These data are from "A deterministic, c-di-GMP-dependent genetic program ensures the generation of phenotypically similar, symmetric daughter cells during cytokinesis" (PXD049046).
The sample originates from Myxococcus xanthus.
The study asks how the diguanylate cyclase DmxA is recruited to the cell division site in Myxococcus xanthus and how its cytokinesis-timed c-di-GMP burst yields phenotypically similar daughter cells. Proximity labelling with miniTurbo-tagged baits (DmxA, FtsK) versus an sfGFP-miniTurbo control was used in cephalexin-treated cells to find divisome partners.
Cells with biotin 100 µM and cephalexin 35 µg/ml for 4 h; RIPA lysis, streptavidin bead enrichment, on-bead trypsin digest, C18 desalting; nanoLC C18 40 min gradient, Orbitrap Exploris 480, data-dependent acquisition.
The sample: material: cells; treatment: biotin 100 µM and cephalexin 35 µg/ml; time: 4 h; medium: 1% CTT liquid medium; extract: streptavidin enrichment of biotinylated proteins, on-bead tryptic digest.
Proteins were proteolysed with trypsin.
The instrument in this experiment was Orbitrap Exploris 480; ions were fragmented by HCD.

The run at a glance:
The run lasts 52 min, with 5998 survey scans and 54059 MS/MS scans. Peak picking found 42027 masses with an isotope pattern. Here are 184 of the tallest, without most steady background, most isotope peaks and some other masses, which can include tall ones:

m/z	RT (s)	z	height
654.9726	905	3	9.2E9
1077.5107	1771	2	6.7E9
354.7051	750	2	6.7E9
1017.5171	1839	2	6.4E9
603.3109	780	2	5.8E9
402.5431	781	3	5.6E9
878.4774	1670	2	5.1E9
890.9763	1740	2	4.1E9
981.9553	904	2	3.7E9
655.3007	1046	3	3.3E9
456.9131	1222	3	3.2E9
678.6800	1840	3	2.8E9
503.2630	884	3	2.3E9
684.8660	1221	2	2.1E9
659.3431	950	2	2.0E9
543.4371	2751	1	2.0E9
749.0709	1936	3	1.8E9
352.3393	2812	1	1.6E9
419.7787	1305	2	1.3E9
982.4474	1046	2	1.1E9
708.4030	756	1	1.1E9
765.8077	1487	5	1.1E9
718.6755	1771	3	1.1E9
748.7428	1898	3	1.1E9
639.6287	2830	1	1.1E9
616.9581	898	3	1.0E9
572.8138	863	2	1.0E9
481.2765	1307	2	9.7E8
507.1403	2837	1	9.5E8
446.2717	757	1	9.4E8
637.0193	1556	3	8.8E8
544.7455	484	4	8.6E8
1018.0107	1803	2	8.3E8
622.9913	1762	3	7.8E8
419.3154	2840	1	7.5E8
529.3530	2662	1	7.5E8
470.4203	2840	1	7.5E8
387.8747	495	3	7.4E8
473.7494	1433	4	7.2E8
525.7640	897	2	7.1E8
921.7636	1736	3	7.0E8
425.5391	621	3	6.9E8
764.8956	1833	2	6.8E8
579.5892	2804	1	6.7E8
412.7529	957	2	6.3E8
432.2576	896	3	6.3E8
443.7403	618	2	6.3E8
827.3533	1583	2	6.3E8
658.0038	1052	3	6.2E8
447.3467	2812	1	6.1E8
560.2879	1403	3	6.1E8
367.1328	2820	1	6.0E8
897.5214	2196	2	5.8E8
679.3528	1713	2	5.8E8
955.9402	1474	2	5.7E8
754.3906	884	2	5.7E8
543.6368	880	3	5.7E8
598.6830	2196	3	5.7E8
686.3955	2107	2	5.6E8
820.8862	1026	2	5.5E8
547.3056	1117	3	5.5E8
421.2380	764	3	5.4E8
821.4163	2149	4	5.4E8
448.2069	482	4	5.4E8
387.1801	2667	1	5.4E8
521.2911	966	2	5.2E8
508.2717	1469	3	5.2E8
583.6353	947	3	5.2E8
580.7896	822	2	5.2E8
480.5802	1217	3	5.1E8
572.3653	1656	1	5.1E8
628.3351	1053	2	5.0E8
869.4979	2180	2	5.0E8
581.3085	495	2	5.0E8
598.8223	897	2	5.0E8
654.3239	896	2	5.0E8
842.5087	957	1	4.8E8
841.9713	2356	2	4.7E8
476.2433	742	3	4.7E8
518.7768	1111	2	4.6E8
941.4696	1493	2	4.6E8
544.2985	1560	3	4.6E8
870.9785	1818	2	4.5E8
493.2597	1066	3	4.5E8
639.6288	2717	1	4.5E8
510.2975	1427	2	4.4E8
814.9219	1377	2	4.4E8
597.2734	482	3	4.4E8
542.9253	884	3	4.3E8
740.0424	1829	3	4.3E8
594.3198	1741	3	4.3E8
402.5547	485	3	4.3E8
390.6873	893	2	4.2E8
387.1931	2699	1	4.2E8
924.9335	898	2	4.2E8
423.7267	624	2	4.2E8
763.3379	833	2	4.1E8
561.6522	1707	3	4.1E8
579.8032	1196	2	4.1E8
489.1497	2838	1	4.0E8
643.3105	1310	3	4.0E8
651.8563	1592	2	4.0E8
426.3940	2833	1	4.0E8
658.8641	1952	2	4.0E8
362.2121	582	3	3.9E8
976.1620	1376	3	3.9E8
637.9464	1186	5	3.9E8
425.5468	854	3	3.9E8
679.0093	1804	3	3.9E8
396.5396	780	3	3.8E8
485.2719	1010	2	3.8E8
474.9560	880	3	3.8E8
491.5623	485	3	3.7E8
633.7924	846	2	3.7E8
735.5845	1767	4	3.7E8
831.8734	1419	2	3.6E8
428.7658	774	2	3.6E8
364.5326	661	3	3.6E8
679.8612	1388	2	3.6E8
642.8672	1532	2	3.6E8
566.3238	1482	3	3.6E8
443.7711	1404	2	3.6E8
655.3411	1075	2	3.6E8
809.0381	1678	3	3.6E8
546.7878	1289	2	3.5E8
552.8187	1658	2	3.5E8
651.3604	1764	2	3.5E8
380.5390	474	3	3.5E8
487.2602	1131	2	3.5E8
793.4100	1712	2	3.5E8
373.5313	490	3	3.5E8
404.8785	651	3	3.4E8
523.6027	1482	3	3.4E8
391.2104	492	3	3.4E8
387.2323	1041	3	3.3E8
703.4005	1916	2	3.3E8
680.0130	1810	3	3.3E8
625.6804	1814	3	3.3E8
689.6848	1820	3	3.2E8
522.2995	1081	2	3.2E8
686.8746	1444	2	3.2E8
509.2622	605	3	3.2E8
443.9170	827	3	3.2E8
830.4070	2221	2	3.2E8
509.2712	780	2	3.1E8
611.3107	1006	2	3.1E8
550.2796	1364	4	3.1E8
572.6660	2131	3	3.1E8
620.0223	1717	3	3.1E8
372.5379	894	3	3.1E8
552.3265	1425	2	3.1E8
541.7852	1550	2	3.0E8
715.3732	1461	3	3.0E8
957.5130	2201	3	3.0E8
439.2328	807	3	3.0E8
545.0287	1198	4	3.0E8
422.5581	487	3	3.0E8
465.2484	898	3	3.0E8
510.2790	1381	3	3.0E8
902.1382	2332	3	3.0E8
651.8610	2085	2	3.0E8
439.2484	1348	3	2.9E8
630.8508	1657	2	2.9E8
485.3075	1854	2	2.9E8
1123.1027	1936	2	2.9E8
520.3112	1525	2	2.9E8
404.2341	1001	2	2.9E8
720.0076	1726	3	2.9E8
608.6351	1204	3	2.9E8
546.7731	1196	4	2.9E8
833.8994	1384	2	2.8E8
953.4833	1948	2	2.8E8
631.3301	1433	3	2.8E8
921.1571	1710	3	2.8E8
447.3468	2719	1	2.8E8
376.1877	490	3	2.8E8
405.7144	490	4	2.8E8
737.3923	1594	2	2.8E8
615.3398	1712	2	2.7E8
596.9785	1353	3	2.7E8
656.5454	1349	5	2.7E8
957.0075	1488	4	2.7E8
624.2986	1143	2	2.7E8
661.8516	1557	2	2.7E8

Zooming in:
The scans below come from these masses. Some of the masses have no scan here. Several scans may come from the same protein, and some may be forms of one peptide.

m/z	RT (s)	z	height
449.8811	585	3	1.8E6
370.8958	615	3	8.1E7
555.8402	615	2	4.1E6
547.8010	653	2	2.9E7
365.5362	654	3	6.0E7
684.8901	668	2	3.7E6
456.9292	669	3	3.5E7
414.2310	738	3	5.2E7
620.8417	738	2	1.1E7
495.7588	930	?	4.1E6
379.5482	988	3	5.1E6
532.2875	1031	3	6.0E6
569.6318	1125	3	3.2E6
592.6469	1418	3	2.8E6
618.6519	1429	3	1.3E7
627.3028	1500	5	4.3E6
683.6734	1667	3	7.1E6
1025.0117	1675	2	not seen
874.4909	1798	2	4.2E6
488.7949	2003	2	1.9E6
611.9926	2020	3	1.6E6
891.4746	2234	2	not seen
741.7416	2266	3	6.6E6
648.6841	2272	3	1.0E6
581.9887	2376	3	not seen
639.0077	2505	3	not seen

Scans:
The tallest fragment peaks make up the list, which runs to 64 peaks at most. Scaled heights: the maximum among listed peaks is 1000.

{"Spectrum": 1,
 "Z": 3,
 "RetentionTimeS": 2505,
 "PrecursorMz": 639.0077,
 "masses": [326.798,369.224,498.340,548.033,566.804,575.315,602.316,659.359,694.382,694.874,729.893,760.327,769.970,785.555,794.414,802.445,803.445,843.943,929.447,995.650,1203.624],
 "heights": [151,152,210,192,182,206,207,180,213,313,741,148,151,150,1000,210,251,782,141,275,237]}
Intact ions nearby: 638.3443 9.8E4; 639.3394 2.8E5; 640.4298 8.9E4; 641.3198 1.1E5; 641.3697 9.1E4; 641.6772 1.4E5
Potential peptides:
* DLVEAAIALVREEETEK	probable, 90%
Protein: ATP-dependent protease ATPase subunit HslU (hslU, Q1D801)
Annotation: y9++ 566.804 | y10 1203.624 | y10++ 602.316 | y12++ 694.382 | y13++ 729.893 | y14++ 794.414 | y15++ 843.943

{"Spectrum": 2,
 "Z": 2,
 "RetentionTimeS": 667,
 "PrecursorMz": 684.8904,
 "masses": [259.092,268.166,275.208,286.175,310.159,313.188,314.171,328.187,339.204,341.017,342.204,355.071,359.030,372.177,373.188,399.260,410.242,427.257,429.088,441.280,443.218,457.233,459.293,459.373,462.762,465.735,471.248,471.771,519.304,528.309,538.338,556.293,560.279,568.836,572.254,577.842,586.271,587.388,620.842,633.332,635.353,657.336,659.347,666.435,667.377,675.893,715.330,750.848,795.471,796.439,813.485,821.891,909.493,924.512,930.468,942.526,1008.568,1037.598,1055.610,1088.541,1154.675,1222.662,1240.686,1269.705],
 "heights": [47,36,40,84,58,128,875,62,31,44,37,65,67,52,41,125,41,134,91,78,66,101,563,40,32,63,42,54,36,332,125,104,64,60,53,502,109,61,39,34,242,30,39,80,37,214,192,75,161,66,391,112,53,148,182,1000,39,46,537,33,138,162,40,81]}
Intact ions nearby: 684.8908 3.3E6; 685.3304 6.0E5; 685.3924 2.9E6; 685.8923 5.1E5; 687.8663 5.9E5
Potential peptides:
* VDVIEEPKPSKK	secure, 99%
Protein: Large ribosomal subunit protein bL19 (rplS, Q1D6I1)
Annotation: y2 275.208 | y4 459.293 | y5 587.388 | y7 813.485 | y8 942.526 | y8++ 471.771 | y9 1055.610 | y9++ 528.309 | y10 1154.675 | y10++ 577.842 | y11 1269.705 | y11++ 635.353 | b3 314.171 | b4 427.257 | b5 556.293 | b11 1222.662 | y4-H2O 441.280 | y6-H2O 666.435 | y7-H2O 795.471 | y8-H2O 924.512 | y8-H2O++ 462.762 | y9-H2O 1037.598 | y9-H2O++ 519.304 | y10-H2O++ 568.836 | a3 286.175 | a4 399.260 | parent-H2O++ 675.893 | internal-EE 259.092 | internal-KPS 313.188 | internal-DVI 328.187 | internal-VIE 342.204 | internal-IEE 372.177 | internal-PKPS 410.242 | internal-DVIE 457.233 | internal-VIEE 471.248 | internal-PKPSK 538.338

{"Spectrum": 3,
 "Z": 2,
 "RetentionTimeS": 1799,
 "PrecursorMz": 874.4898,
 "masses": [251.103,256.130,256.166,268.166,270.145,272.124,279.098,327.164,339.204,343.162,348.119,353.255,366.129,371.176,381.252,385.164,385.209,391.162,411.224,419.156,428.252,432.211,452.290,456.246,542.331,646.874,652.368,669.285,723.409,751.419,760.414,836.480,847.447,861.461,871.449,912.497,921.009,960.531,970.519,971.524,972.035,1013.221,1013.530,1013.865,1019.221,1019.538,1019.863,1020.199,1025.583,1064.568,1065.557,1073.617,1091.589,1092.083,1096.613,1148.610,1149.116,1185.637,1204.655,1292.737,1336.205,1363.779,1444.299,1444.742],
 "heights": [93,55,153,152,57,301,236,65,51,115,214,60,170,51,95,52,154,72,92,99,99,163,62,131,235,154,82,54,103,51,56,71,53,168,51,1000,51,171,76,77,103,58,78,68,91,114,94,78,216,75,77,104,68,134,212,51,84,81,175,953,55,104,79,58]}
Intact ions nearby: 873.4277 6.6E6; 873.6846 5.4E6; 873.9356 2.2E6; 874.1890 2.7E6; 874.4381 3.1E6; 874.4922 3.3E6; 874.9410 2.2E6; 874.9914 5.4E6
Potential peptides:
* ALAEAPVALPC[Carbamidomethyl]LPVQAK	probable, 90%
Protein: Uncharacterized protein (BHS09_16550, A0AAE6KSP8)
Annotation: y5 542.331 | y8 912.497 | y9 1025.583 | y10 1096.613 | y12 1292.737 | y12++ 646.874 | y13 1363.779 | b3 256.166 | b4 385.209 | b5 456.246 | b7 652.368 | b8 723.409 | y4-NH3 428.252 | internal-APV 268.166 | internal-AEA 272.124 | internal-APVA 339.204 | internal-LPC[Carbamidomethyl] 371.176 | internal-PVAL 381.252

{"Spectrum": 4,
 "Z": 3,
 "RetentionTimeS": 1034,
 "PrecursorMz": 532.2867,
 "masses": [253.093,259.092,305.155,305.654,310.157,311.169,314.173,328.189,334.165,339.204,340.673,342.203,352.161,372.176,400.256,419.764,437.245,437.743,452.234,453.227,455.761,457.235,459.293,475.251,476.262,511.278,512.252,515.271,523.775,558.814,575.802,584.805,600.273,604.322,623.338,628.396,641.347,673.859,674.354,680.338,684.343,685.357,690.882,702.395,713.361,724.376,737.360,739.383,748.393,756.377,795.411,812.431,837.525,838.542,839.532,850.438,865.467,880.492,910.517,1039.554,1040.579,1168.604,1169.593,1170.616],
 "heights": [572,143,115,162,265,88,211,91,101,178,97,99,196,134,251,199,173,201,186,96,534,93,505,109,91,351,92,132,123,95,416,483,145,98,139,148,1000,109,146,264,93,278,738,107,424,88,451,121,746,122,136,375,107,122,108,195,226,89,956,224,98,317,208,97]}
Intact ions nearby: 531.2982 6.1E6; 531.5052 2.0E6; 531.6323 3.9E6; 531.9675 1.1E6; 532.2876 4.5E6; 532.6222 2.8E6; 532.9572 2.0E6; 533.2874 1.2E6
Compared with scan 2, this peptide measures about 226.07 Da heavier. The peaks in common include scan 2's b3 and y4. Shifted by that mass, divided by the ion's charge: that scan's y7 to 1039.554, y8 to 1168.604, y8++ to 584.805, y9++ to 641.347, y10++ to 690.882.
Potential peptides:
* VDVIEEPK[Biotin]PSKK	probable, 85%
Protein: Large ribosomal subunit protein bL19 (rplS, Q1D6I1)
Annotation: y4 459.293 | y6 910.517 | y6++ 455.761 | y7 1039.554 | y8 1168.604 | y8++ 584.805 | y9++ 641.347 | y10++ 690.882 | y11++ 748.393 | b3 314.173 | y7-H2O++ 511.278 | y8-H2O++ 575.802 | y11-H2O++ 739.383 | internal-EE 259.092 | internal-DVI 328.189 | internal-VIE 342.203 | internal-IEE 372.176 | internal-PK[Biotin] 452.234

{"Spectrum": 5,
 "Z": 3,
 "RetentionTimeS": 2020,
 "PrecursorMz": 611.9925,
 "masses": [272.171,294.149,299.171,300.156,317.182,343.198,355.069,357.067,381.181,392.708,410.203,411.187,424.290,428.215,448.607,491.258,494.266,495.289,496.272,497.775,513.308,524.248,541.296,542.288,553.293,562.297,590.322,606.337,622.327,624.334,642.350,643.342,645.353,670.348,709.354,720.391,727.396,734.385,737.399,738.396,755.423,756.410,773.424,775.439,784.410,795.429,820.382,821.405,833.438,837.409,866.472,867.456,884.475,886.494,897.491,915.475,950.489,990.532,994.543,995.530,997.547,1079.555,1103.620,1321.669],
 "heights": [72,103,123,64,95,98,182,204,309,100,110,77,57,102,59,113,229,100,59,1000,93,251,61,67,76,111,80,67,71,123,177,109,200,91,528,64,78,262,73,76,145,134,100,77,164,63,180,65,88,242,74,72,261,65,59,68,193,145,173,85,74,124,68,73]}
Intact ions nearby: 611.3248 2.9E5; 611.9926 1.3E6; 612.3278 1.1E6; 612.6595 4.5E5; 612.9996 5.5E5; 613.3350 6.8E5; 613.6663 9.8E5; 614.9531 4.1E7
Potential peptides:
* TLQGLEIELQSQLSM[Oxidation]K	favoured, 65%
* TIQGLEIELQSQLSM[Oxidation]K	outside chance, 35%
The sequence fits with Ile and with Leu.
Annotation under the best match: y2 294.149 | y3 381.181 | y4 494.266 | y5 622.327 | y6 709.354 | y7 837.409 | y8 950.489 | y9 1079.555 | y11 1321.669 | b3 343.198 | b5 513.308 | b6 642.350 | b7 755.423 | b8 884.475 | b9 997.547 | y3-CH4SO 317.182 | y6-CH4SO 645.353 | y7-NH3 820.382 | y7-H2O++ 410.203 | y13-H2O++ 737.399 | b5-H2O 495.289 | b5-NH3 496.272 | b6-H2O 624.334 | b7-NH3 738.396 | b8-H2O 866.472 | b8-NH3 867.456 | internal-LQG 299.171 | internal-GLE 300.156 | internal-QGLE 428.215

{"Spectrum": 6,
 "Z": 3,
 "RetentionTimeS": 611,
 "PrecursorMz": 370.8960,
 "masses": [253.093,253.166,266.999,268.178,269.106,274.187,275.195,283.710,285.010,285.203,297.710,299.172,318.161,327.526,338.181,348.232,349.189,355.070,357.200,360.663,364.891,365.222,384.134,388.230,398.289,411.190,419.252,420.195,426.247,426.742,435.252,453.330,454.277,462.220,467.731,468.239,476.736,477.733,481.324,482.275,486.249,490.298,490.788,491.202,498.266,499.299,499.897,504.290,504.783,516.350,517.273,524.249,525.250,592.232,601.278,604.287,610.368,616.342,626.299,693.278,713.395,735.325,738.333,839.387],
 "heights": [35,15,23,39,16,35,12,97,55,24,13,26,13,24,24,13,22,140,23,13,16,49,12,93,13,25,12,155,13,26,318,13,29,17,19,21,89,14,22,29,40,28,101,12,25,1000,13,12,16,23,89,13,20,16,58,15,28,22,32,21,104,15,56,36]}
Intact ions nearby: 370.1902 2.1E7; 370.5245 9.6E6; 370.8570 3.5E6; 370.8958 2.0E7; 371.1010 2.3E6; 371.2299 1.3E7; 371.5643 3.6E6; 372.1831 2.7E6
Potential peptides:
* LKRPVENVR	secure, 99%
Protein: Uncharacterized protein (BHS09_23940, A0AAE6G2M6)
Annotation: y2 274.187 | y3 388.230 | y4 517.273 | y5 616.342 | y6 713.395 | y6++ 357.200 | y7++ 435.252 | y8++ 499.299 | b3 398.289 | b5++ 297.710 | b7++ 419.252 | y7-H2O++ 426.247 | y7-NH3++ 426.742 | y8-H2O++ 490.298 | y8-NH3++ 490.788 | parent-H2O+++ 364.891 | parent-NH3+++ 365.222 | internal-KR 285.203 | internal-KRPV 481.324 | internal-RPVE 482.275
Probably mixed in: GVITHDHMAK [z=3] - y3 349.189 | y4 486.249 | y5 601.278 | y6 738.333 | y7 839.387

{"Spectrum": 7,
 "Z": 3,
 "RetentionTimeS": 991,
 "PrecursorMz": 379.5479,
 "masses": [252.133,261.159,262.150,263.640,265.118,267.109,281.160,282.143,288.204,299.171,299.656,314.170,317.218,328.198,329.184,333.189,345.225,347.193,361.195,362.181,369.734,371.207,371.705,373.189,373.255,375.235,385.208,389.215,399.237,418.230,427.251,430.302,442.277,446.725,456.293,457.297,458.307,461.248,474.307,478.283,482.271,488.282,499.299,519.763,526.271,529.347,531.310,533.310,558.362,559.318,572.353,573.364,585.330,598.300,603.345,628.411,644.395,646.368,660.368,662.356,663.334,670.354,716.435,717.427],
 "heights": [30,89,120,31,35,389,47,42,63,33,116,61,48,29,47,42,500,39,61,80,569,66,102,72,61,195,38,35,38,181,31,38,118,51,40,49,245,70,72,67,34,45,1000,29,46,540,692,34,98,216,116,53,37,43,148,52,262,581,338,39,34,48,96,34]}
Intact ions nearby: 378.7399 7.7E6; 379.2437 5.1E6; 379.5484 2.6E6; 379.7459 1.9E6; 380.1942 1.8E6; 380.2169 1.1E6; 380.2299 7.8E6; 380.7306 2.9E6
Potential peptides:
* YEKIEVLSR	probable, 90%
Protein: Large ribosomal subunit protein bL19 (rplS, Q1D6I1)
Annotation: y2 262.150 | y3 375.235 | y4 474.307 | y5 603.345 | y6 716.435 | b5 663.334 | y4-H2O 456.293 | y5-H2O 585.330 | y8-H2O++ 478.283 | b6-NH3++ 373.189 | a2 265.118
Probably mixed in: IFGPVAR [z=2] - b2 261.159 | y3 345.225 | y4 442.277 | y5 499.299 | y6 646.368

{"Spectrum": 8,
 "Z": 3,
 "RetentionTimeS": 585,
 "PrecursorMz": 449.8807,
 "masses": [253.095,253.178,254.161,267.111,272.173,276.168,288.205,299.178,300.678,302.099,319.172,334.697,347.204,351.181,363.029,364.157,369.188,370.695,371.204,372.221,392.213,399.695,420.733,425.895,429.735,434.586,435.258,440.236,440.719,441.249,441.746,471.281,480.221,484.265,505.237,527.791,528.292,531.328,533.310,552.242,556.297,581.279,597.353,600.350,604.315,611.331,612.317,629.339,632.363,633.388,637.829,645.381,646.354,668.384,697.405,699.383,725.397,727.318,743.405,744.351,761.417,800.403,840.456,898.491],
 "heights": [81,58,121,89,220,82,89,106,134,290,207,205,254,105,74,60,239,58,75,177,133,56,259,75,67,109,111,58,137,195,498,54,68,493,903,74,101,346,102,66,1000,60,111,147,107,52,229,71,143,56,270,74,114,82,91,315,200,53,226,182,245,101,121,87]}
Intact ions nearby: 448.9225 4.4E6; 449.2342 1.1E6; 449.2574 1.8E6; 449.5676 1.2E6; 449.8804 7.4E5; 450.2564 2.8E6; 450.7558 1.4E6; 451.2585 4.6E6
Potential peptides:
* WKEGNEVGEGSR	probable, 90%
Protein: DUF3892 domain-containing protein (HNV28_10585, A0A7Y4N8C6)
Annotation: y3 319.172 | y5 505.237 | y6 604.315 | y11++ 581.279 | b6-NH3 727.318 | b6-NH3++ 364.157

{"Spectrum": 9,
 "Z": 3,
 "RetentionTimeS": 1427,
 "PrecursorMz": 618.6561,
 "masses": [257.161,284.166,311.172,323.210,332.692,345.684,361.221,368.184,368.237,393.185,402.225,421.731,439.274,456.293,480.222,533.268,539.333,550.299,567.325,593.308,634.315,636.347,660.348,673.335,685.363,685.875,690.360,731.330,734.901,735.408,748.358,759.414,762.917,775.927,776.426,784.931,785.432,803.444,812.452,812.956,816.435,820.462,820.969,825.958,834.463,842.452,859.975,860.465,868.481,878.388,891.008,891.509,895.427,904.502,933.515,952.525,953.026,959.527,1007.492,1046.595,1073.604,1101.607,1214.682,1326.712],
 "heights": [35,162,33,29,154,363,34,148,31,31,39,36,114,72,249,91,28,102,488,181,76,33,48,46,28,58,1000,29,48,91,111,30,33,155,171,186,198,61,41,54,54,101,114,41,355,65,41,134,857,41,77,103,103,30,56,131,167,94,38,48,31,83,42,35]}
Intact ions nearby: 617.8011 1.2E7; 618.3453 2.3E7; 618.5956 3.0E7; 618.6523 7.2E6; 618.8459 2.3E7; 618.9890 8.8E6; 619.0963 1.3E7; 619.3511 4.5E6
Potential peptides:
* FLRQDVTVFNTGDSVR	probable, 90%
Protein: Large ribosomal subunit protein bL19 (rplS, Q1D6I1)
Annotation: y3 361.221 | y5 533.268 | y6 634.315 | y7 748.358 | y8 895.427 | b5 660.348 | b6 759.414 | b7 860.465 | b8 959.527 | y2-NH3 257.161 | y7-NH3 731.330 | b7-H2O 842.452 | b7-H2O++ 421.731
Probably mixed in: KAPAAQPAPGVRPEPTVLPLSSMR [z=4] - y4 480.222 | b6 567.325 | y5 593.308 | y6 690.360 | y7 803.444 | y12 1326.712

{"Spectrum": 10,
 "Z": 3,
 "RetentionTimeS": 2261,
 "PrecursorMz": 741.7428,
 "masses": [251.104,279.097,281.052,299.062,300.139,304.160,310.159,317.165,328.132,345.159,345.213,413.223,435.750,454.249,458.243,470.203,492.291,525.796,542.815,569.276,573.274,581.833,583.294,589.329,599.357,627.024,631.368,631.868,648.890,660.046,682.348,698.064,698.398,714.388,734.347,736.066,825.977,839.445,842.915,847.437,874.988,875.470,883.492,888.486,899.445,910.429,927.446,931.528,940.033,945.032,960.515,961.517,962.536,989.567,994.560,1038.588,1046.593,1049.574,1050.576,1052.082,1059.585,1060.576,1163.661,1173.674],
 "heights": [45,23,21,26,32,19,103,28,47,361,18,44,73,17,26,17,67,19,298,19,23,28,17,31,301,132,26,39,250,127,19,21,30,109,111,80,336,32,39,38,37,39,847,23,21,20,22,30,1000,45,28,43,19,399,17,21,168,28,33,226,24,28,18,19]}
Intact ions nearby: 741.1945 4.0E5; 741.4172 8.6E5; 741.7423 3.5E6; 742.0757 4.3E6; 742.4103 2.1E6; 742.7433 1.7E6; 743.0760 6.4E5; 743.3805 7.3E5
Potential peptides:
* MNVLDK[Biotin]VLTLRPGNTVAR	probable, 90%
Protein: Uncharacterized protein (BHS09_16550, A0AAE6KSP8)
Annotation: y7 714.388 | y8++ 435.750 | y9++ 492.291 | y10++ 542.815 | y11++ 599.357 | y12++ 648.890 | y13++ 825.977 | y14++ 883.492 | y15++ 940.033 | y15+++ 627.024 | y16++ 989.567 | y16+++ 660.046 | y17++ 1046.593 | y17+++ 698.064 | b3 345.159 | b4 458.243 | b5 573.274 | b6 927.446 | y15-NH3++ 931.528 | b3-NH3 328.132 | a3 317.165 | a6 899.445 | parent-NH3+++ 736.066 | internal-K[Biotin]V 454.249 | internal-DK[Biotin]V 569.276 | internal-LDK[Biotin] 583.294 | y17+++ iso1 698.398

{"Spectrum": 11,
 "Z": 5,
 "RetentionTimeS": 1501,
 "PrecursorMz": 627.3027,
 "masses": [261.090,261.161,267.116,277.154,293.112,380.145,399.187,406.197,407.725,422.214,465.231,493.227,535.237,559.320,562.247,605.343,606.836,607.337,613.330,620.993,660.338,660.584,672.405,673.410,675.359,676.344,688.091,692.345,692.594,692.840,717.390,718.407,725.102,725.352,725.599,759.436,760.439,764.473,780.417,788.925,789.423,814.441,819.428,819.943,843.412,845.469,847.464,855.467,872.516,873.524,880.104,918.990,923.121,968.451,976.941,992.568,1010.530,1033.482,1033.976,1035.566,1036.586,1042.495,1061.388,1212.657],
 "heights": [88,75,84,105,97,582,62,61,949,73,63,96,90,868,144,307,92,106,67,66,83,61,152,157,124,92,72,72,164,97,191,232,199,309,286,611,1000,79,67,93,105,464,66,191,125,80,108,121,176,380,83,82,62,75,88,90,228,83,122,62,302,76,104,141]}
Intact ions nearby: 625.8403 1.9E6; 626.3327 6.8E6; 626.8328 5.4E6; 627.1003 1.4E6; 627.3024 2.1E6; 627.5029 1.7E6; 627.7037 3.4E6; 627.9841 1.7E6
Potential peptides: not identified
Part of the spectrum fits: SEYISIPSLSR [z=2] - b3 380.145 | b4 493.227 | y5 559.320 | y6 672.405 | y7 759.436 | y8 872.516

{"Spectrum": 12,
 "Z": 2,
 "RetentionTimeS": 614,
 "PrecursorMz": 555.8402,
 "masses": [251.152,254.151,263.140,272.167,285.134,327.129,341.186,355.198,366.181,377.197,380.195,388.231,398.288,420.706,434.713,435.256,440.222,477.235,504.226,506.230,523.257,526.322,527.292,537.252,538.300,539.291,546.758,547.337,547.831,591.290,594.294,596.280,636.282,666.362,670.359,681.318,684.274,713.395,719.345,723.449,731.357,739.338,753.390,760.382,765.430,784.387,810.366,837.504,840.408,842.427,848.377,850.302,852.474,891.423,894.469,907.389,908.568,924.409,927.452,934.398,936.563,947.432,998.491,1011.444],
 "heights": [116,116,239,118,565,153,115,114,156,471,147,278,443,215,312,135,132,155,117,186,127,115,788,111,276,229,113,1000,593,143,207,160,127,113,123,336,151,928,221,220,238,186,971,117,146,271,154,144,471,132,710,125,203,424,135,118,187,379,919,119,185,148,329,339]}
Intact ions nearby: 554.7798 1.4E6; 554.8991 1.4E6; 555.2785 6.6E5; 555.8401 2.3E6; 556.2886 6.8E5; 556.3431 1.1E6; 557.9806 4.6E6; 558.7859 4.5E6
The same neutral mass as scan 6, at another charge and at about the same time. Shared peaks include that scan's b3, y3, y6 and y7++.
Potential peptides:
* LKRPVENVR	secure, 99%
Protein: Uncharacterized protein (BHS09_23940, A0AAE6G2M6)
Annotation: y3 388.231 | y6 713.395 | y7++ 435.256 | b3 398.288 | b6 723.449 | b8 936.563 | y7-NH3 852.474 | a8 908.568

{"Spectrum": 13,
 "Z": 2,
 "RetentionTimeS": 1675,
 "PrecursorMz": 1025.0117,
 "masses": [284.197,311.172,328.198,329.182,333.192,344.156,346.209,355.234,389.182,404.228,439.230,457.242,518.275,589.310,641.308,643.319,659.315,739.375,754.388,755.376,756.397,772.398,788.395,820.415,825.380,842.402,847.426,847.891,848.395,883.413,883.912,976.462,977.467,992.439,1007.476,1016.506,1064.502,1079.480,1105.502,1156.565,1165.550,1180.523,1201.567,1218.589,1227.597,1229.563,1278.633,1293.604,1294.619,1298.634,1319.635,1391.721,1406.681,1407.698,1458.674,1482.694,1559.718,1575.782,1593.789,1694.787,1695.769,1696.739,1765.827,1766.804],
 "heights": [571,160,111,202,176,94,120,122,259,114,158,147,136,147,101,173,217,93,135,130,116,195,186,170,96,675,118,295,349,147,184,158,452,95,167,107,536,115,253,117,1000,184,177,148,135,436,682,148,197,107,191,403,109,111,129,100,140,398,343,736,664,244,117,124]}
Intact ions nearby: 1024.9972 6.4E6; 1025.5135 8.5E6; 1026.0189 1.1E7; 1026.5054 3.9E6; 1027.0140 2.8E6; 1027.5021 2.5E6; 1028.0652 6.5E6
Potential peptides:
* ALVAPDYTLEETAELEER	probable, 90%
Protein: TIGR02270 family protein (MXAN_2095, Q1DAK0)
Annotation: y7 847.426 | y8 976.462 | y9 1105.502 | y10 1218.589 | y11 1319.635 | y12 1482.694 | y14 1694.787 | y14++ 847.891 | y15 1765.827 | y15++ 883.413 | b3 284.197 | b4 355.234 | y10-NH3 1201.567 | parent-NH3++ 1016.506 | y14++ iso1 848.395 | y15++ iso1 883.912

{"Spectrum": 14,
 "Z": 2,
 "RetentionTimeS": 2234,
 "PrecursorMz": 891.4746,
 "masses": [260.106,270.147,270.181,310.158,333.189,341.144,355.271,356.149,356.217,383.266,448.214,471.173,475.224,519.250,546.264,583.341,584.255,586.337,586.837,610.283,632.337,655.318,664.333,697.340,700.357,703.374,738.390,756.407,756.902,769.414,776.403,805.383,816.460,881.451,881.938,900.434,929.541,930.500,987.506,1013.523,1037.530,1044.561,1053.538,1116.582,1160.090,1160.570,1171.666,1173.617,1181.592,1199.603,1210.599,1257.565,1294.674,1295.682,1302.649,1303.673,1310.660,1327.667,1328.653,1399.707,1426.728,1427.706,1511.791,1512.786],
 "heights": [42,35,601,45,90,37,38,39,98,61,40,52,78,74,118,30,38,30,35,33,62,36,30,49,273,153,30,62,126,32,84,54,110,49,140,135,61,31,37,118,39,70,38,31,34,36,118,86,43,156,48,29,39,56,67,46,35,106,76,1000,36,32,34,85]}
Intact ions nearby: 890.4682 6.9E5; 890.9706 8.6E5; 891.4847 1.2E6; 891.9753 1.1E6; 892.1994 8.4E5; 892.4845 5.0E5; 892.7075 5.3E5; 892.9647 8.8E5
Potential peptides:
* LELVQWLK[Biotin]AGGDAR	probable, 90%
Protein: DUF3892 domain-containing protein (HNV28_10585, A0A7Y4N8C6)
Annotation: y5 475.224 | y6 546.264 | y7 900.434 | y8 1013.523 | y9 1199.603 | y10 1327.667 | y10++ 664.333 | y11 1426.728 | b3 356.217 | b5 583.341 | b6 769.414 | y9-H2O 1181.592 | y10-H2O++ 655.318

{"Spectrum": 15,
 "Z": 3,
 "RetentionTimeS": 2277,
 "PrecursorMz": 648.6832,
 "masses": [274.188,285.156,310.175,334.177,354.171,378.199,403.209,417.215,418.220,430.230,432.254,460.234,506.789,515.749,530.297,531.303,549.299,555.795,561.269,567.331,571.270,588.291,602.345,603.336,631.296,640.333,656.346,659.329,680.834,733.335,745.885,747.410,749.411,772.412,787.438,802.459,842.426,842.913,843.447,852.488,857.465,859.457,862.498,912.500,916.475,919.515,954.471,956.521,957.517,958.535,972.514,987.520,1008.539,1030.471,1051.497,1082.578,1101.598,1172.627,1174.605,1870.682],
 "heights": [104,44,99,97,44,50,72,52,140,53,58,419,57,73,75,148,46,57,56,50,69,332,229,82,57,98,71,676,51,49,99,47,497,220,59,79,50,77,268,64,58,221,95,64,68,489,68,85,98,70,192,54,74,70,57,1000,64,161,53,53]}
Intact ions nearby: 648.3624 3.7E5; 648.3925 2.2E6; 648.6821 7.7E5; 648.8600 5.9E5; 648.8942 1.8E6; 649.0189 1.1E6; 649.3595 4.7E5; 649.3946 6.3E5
Potential peptides:
* GKPFTGASLLEALAQGPMR	probable, 90%
Protein: TIGR02270 family protein (MXAN_2095, Q1DAK0)
Annotation: y3 403.209 | y4 460.234 | y5 588.291 | y6 659.329 | y7 772.412 | y8 843.447 | b9 859.457 | b9++ 430.230 | b11 1101.598 | b12 1172.627 | y5-NH3 571.270 | y7-NH3++ 378.199 | y9-H2O 954.471 | parent++ 972.514 | internal-PFTGAS 561.269
Probably mixed in: TIYGLFALGWR [z=2] - y3 418.220 | y4 531.303 | y6 749.411 | y8 919.515 | y9 1082.578

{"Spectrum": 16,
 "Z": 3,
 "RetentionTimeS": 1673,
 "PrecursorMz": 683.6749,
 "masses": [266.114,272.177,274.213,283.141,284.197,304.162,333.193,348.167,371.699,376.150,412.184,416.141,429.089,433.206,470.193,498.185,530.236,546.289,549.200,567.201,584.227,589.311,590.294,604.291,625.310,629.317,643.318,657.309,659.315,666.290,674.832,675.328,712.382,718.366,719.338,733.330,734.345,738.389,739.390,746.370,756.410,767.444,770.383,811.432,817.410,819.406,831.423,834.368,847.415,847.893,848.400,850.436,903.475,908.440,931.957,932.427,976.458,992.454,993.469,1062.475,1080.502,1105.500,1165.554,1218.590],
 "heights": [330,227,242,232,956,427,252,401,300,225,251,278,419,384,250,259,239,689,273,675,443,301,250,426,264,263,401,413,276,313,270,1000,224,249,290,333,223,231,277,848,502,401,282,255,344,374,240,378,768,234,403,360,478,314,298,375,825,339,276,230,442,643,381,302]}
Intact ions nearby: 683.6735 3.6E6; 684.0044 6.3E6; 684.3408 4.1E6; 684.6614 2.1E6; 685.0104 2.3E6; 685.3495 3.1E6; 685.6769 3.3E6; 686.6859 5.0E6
Same neutral mass as scan 13, at another charge and at about the same time. The peaks in common include that scan's b3, y7, y8, y9, y10 and y14++.
Potential peptides:
* ALVAPDYTLEETAELEER	secure, 99%
Protein: TIGR02270 family protein (MXAN_2095, Q1DAK0)
Annotation: y2 304.162 | y3 433.206 | y4 546.289 | y5 675.328 | y6 746.370 | y7 847.415 | y8 976.458 | y9 1105.500 | y10 1218.590 | y14++ 847.893 | b3 284.197 | b8 831.423 | y12-NH3++ 733.330 | internal-PDY 376.150 | y14++ iso1 848.400

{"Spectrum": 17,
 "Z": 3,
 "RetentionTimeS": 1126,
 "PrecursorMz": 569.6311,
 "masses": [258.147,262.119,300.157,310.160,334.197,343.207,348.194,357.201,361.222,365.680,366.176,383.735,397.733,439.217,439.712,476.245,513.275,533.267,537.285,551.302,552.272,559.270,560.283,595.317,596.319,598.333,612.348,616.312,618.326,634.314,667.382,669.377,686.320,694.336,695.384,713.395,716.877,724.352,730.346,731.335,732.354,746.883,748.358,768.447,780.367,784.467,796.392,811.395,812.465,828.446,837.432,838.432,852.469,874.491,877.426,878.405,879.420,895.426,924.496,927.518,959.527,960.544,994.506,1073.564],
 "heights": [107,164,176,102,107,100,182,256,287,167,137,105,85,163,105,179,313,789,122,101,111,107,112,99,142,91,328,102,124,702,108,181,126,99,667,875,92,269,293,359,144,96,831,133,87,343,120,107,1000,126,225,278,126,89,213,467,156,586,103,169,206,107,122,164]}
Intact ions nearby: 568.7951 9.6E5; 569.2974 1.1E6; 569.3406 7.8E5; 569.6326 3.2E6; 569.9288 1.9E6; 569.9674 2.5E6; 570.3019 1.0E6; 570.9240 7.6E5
Relative to scan 9, the neutral mass is about 147.08 Da lighter. Shared peaks include scan 9's y3, y5, y6, y7 and y8. Moved by the same mass: that scan's b5 to 513.275 (b4 here), b6 to 612.348 (b5 here), b7 to 713.395 (b6 here), b8 to 812.465 (b7 here).
Potential peptides:
* LRQDVTVFNTGDSVR	secure, 99%
Protein: Large ribosomal subunit protein bL19 (rplS, Q1D6I1)
Annotation: y3 361.222 | y4 476.245 | y5 533.267 | y6 634.314 | y7 748.358 | y8 895.426 | y9 994.506 | b4 513.275 | b5 612.348 | b6 713.395 | b6++ 357.201 | b7 812.465 | b8 959.527 | b9 1073.564 | b9++ 537.285 | y3-H2O 343.207 | y6-H2O 616.312 | y7-H2O 730.346 | y7-NH3 731.335 | y7-H2O++ 365.680 | y7-NH3++ 366.176 | y8-H2O 877.426 | y8-NH3 878.405 | y8-H2O++ 439.217 | y8-NH3++ 439.712 | b5-NH3 595.317 | b6-H2O 695.384 | b6-H2O++ 348.194 | b7-H2O++ 397.733 | a7 784.467 | internal-FN 262.119

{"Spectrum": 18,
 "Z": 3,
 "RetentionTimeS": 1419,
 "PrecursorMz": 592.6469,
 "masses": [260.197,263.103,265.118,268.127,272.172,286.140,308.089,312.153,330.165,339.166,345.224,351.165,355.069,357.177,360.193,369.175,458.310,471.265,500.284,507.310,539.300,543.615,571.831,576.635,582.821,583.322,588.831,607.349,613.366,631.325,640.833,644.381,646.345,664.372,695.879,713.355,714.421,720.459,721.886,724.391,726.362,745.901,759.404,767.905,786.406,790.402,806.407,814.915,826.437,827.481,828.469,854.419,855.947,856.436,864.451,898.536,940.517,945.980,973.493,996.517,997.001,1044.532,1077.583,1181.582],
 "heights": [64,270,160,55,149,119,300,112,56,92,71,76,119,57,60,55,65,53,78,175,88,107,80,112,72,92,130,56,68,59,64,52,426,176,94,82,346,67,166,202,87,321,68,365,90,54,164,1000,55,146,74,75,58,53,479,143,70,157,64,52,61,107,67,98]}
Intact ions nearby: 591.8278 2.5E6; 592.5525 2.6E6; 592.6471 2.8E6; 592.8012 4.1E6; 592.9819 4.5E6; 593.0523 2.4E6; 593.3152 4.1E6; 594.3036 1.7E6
Potential peptides:
* GEVPLVHADVDADIVAR	probable, 90%
Protein: ClpV1 family T6SS ATPase (BHS09_23845, A0AAE6G2U4)
Annotation: y3 345.224 | y4 458.310 | y6 644.381 | y7 759.404 | y9 973.493 | y10 1044.532 | y11 1181.582 | y12++ 640.833 | y14++ 745.901 | b3 286.140 | b3-H2O 268.127

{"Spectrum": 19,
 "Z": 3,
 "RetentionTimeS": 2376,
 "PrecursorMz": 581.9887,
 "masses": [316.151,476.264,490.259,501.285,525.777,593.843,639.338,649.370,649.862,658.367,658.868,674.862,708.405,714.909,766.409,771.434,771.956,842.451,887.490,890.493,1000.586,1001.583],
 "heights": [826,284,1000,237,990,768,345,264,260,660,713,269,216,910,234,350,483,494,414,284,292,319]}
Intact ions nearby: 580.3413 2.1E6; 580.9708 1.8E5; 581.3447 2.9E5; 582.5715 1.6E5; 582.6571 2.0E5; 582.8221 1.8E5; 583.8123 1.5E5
Potential peptides:
* SDLLESVLNLEDKLR	probable, 90%
Protein: ClpV1 family T6SS ATPase (BHS09_23845, A0AAE6G2U4)
Annotation: y7 887.490 | y8 1000.586 | y10++ 593.843 | y11++ 658.367 | y12++ 714.909 | b3 316.151 | y11-H2O++ 649.370 | y11-NH3++ 649.862 | y11++ iso1 658.868 | y8 iso1 1001.583

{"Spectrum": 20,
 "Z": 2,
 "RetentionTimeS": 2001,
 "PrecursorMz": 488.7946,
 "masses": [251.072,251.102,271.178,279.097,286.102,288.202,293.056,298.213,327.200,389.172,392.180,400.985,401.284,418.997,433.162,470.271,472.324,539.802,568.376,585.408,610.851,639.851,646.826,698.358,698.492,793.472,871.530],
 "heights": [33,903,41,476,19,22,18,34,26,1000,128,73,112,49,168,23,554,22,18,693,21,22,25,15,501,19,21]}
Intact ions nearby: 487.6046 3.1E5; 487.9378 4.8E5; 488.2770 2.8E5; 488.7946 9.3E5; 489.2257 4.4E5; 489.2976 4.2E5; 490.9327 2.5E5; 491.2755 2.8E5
Potential peptides:
* DYLIALLR	secure, 99%
Protein: Sigma-54-dependent Fis family transcriptional regulator (HNV28_14245, A0A7Y4IHQ5)
Annotation: y2 288.202 | y3 401.284 | y4 472.324 | y5 585.408 | y6 698.492 | b2 279.097 | b3 392.180 | y2-NH3 271.178 | y5-NH3 568.376 | a2 251.102 | internal-LIA 298.213

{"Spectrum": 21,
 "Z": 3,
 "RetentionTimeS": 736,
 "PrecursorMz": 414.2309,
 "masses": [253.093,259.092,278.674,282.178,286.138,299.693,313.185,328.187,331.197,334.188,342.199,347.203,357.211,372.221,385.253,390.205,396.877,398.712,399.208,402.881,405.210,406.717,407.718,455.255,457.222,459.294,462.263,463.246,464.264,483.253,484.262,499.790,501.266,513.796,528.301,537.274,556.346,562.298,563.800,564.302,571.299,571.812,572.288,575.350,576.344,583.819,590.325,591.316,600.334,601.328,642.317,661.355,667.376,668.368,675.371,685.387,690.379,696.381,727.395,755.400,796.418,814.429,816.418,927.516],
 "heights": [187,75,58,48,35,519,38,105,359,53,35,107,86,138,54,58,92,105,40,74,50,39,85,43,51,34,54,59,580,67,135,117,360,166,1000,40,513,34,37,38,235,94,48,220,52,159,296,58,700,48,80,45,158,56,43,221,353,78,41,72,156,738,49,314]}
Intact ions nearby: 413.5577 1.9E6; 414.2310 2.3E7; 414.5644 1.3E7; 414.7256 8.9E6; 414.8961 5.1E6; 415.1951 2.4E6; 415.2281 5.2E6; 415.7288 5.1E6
Against scan 2, this peptide measures about 128.10 Da lighter. Shifted by that mass, divided by the ion's charge: scan 2's y4 to 331.197 (y3 here), y5 to 459.294 (y4 here), y7 to 685.387 (y6 here), y8 to 814.429 (y7 here), y8++ to 407.718 (y7++ here).
Potential peptides:
* VDVIEEPKPSK	secure, 99%
Protein: Large ribosomal subunit protein bL19 (rplS, Q1D6I1)
Annotation: y3 331.197 | y4 459.294 | y5 556.346 | y5++ 278.674 | y6 685.387 | y7 814.429 | y7++ 407.718 | y8 927.516 | y8++ 464.264 | y9++ 513.796 | y10++ 571.299 | y3-H2O 313.185 | y6-H2O 667.376 | y6-NH3 668.368 | y6-H2O++ 334.188 | y7-H2O 796.418 | y7-H2O++ 398.712 | y7-NH3++ 399.208 | y8-H2O++ 455.255 | y10-H2O++ 562.298 | internal-DVI 328.187 | internal-VIE 342.199
Probably mixed in: ARVEDALHATR [z=3] - y3 347.203 | y4 484.262 | b6 642.317 | b7 755.400

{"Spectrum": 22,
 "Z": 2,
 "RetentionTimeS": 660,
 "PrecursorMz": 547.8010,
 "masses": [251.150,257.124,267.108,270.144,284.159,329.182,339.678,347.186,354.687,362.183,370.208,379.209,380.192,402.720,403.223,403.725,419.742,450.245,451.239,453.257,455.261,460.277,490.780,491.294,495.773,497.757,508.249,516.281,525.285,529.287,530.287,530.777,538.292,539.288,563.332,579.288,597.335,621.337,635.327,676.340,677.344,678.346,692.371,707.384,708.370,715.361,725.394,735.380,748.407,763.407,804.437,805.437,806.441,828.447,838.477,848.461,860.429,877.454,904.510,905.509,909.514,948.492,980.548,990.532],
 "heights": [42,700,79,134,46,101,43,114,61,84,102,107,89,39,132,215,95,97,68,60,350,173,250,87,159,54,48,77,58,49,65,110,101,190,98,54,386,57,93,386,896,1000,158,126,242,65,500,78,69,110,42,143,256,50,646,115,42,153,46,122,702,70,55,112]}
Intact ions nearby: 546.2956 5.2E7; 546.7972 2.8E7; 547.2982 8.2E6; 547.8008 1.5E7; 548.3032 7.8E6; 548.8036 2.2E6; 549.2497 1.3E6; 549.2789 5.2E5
Potential peptides:
* NAAIQHIEAK	secure, 99%
Protein: Large ribosomal subunit protein bL19 (rplS, Q1D6I1)
Annotation: y4 460.277 | y5 597.335 | y6 725.394 | y7 838.477 | y7++ 419.742 | y8 909.514 | y8++ 455.261 | y9 980.548 | y9++ 490.780 | b3 257.124 | b4 370.208 | b6 635.327 | b7 748.407 | b8 877.454 | b9 948.492 | y3-H2O 329.182 | y6-H2O 707.384 | y6-NH3 708.370 | y6-NH3++ 354.687 | b8-NH3 860.429 | parent-NH3++ 539.288 | internal-HI 251.150 | internal-HIE-H2O 362.183 | internal-IQH 379.209 | internal-HIE 380.192 | internal-QHIE 508.249
Probably mixed in: TSVKPEQFR [z=2] - y3 450.245 | y4 579.288 | y5 676.340 | y6 804.437 | y8 990.532

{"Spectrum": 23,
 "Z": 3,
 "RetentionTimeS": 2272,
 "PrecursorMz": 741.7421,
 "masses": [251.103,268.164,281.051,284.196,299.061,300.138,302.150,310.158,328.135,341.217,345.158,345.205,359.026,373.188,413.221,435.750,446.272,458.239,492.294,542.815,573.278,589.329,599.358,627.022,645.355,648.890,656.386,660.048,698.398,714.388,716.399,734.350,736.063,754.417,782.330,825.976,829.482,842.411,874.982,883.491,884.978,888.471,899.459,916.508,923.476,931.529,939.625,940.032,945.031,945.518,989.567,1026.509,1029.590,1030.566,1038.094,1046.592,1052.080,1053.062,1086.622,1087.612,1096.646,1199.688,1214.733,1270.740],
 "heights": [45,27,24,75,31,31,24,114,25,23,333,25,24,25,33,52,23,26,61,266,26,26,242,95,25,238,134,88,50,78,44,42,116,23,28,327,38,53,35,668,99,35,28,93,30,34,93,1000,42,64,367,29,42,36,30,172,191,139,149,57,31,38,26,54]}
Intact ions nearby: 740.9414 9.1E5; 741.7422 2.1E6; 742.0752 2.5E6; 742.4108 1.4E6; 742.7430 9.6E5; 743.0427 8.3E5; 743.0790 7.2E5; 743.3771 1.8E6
Same precursor as scan 10 and at about the same time. The peaks in common include scan 10's y12++, y13++, y14++, y15++, y15+++, y16++, y16+++ and y17++.
Potential peptides:
* MNVLDK[Biotin]VLTLRPGNTVAR	probable, 90%
Protein: Uncharacterized protein (BHS09_16550, A0AAE6KSP8)
Annotation: y4 446.272 | y7 714.388 | y8++ 435.750 | y9++ 492.294 | y10++ 542.815 | y11++ 599.358 | y12++ 648.890 | y13++ 825.976 | y14++ 883.491 | y15++ 940.032 | y15+++ 627.022 | y16++ 989.567 | y16+++ 660.048 | y17++ 1046.592 | b3 345.158 | b4 458.239 | b7 1026.509 | y14-NH3++ 874.982 | y15-NH3++ 931.529 | b3-NH3 328.135 | parent-NH3+++ 736.063

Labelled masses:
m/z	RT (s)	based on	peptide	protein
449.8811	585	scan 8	WKEGNEVGEGSR	DUF3892 domain-containing protein (A0A7Y4N8C6)
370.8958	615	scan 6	LKRPVENVR	Uncharacterized protein (A0AAE6G2M6)
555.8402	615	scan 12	LKRPVENVR	Uncharacterized protein (A0AAE6G2M6)
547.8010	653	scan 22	NAAIQHIEAK	rplS
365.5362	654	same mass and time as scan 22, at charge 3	NAAIQHIEAK	rplS
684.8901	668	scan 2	VDVIEEPKPSKK	rplS
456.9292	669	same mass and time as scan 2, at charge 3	VDVIEEPKPSKK	rplS
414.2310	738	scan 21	VDVIEEPKPSK	rplS
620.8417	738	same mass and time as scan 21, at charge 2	VDVIEEPKPSK	rplS
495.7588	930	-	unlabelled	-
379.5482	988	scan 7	YEKIEVLSR	rplS
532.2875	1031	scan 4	VDVIEEPK[Biotin]PSKK	rplS
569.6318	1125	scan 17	LRQDVTVFNTGDSVR	rplS
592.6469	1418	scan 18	GEVPLVHADVDADIVAR	ClpV1 family T6SS ATPase (A0AAE6G2U4)
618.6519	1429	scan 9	FLRQDVTVFNTGDSVR	rplS
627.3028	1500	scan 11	unlabelled	-
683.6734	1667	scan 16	ALVAPDYTLEETAELEER	TIGR02270 family protein (Q1DAK0)
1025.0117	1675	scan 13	ALVAPDYTLEETAELEER	TIGR02270 family protein (Q1DAK0)
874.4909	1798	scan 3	ALAEAPVALPC[Carbamidomethyl]LPVQAK	Uncharacterized protein (A0AAE6KSP8)
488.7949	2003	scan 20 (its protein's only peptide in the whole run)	DYLIALLR	Sigma-54-dependent Fis family transcriptional regulator (A0A7Y4IHQ5) (rests on one peptide)
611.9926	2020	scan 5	TLQGLEIELQSQLSM[Oxidation]K (I or L uncertain)	-
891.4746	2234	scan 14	LELVQWLK[Biotin]AGGDAR	DUF3892 domain-containing protein (A0A7Y4N8C6)
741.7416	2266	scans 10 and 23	MNVLDK[Biotin]VLTLRPGNTVAR	Uncharacterized protein (A0AAE6KSP8)
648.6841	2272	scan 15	GKPFTGASLLEALAQGPMR	TIGR02270 family protein (Q1DAK0)
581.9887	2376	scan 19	SDLLESVLNLEDKLR	ClpV1 family T6SS ATPase (A0AAE6G2U4)
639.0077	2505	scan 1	DLVEAAIALVREEETEK	hslU

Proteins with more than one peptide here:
- Scans 2, 4, 7, 9, 17, 21 and 22: 6 peptides of Large ribosomal subunit protein bL19 (rplS, Q1D6I1). These scans cover residues 3-28, 82-90 and 111-122 of its 127 residues.
- Scans 3, 10 and 23: 2 peptides of Uncharacterized protein (BHS09_16550, A0AAE6KSP8). These scans cover residues 1-18 and 36-52 of its 344 residues.
- Scans 8 and 14: 2 peptides of DUF3892 domain-containing protein (HNV28_10585, A0A7Y4N8C6). These scans cover residues 28-53 of its 91 residues.
- Scans 13, 15 and 16: 2 peptides of TIGR02270 family protein (MXAN_2095, Q1DAK0). These scans cover residues 23-40 and 359-377 of its 426 residues.
- Scans 18 and 19: 2 peptides of ClpV1 family T6SS ATPase (BHS09_23845, A0AAE6G2U4). These scans cover residues 541-557 and 572-586 of its 885 residues.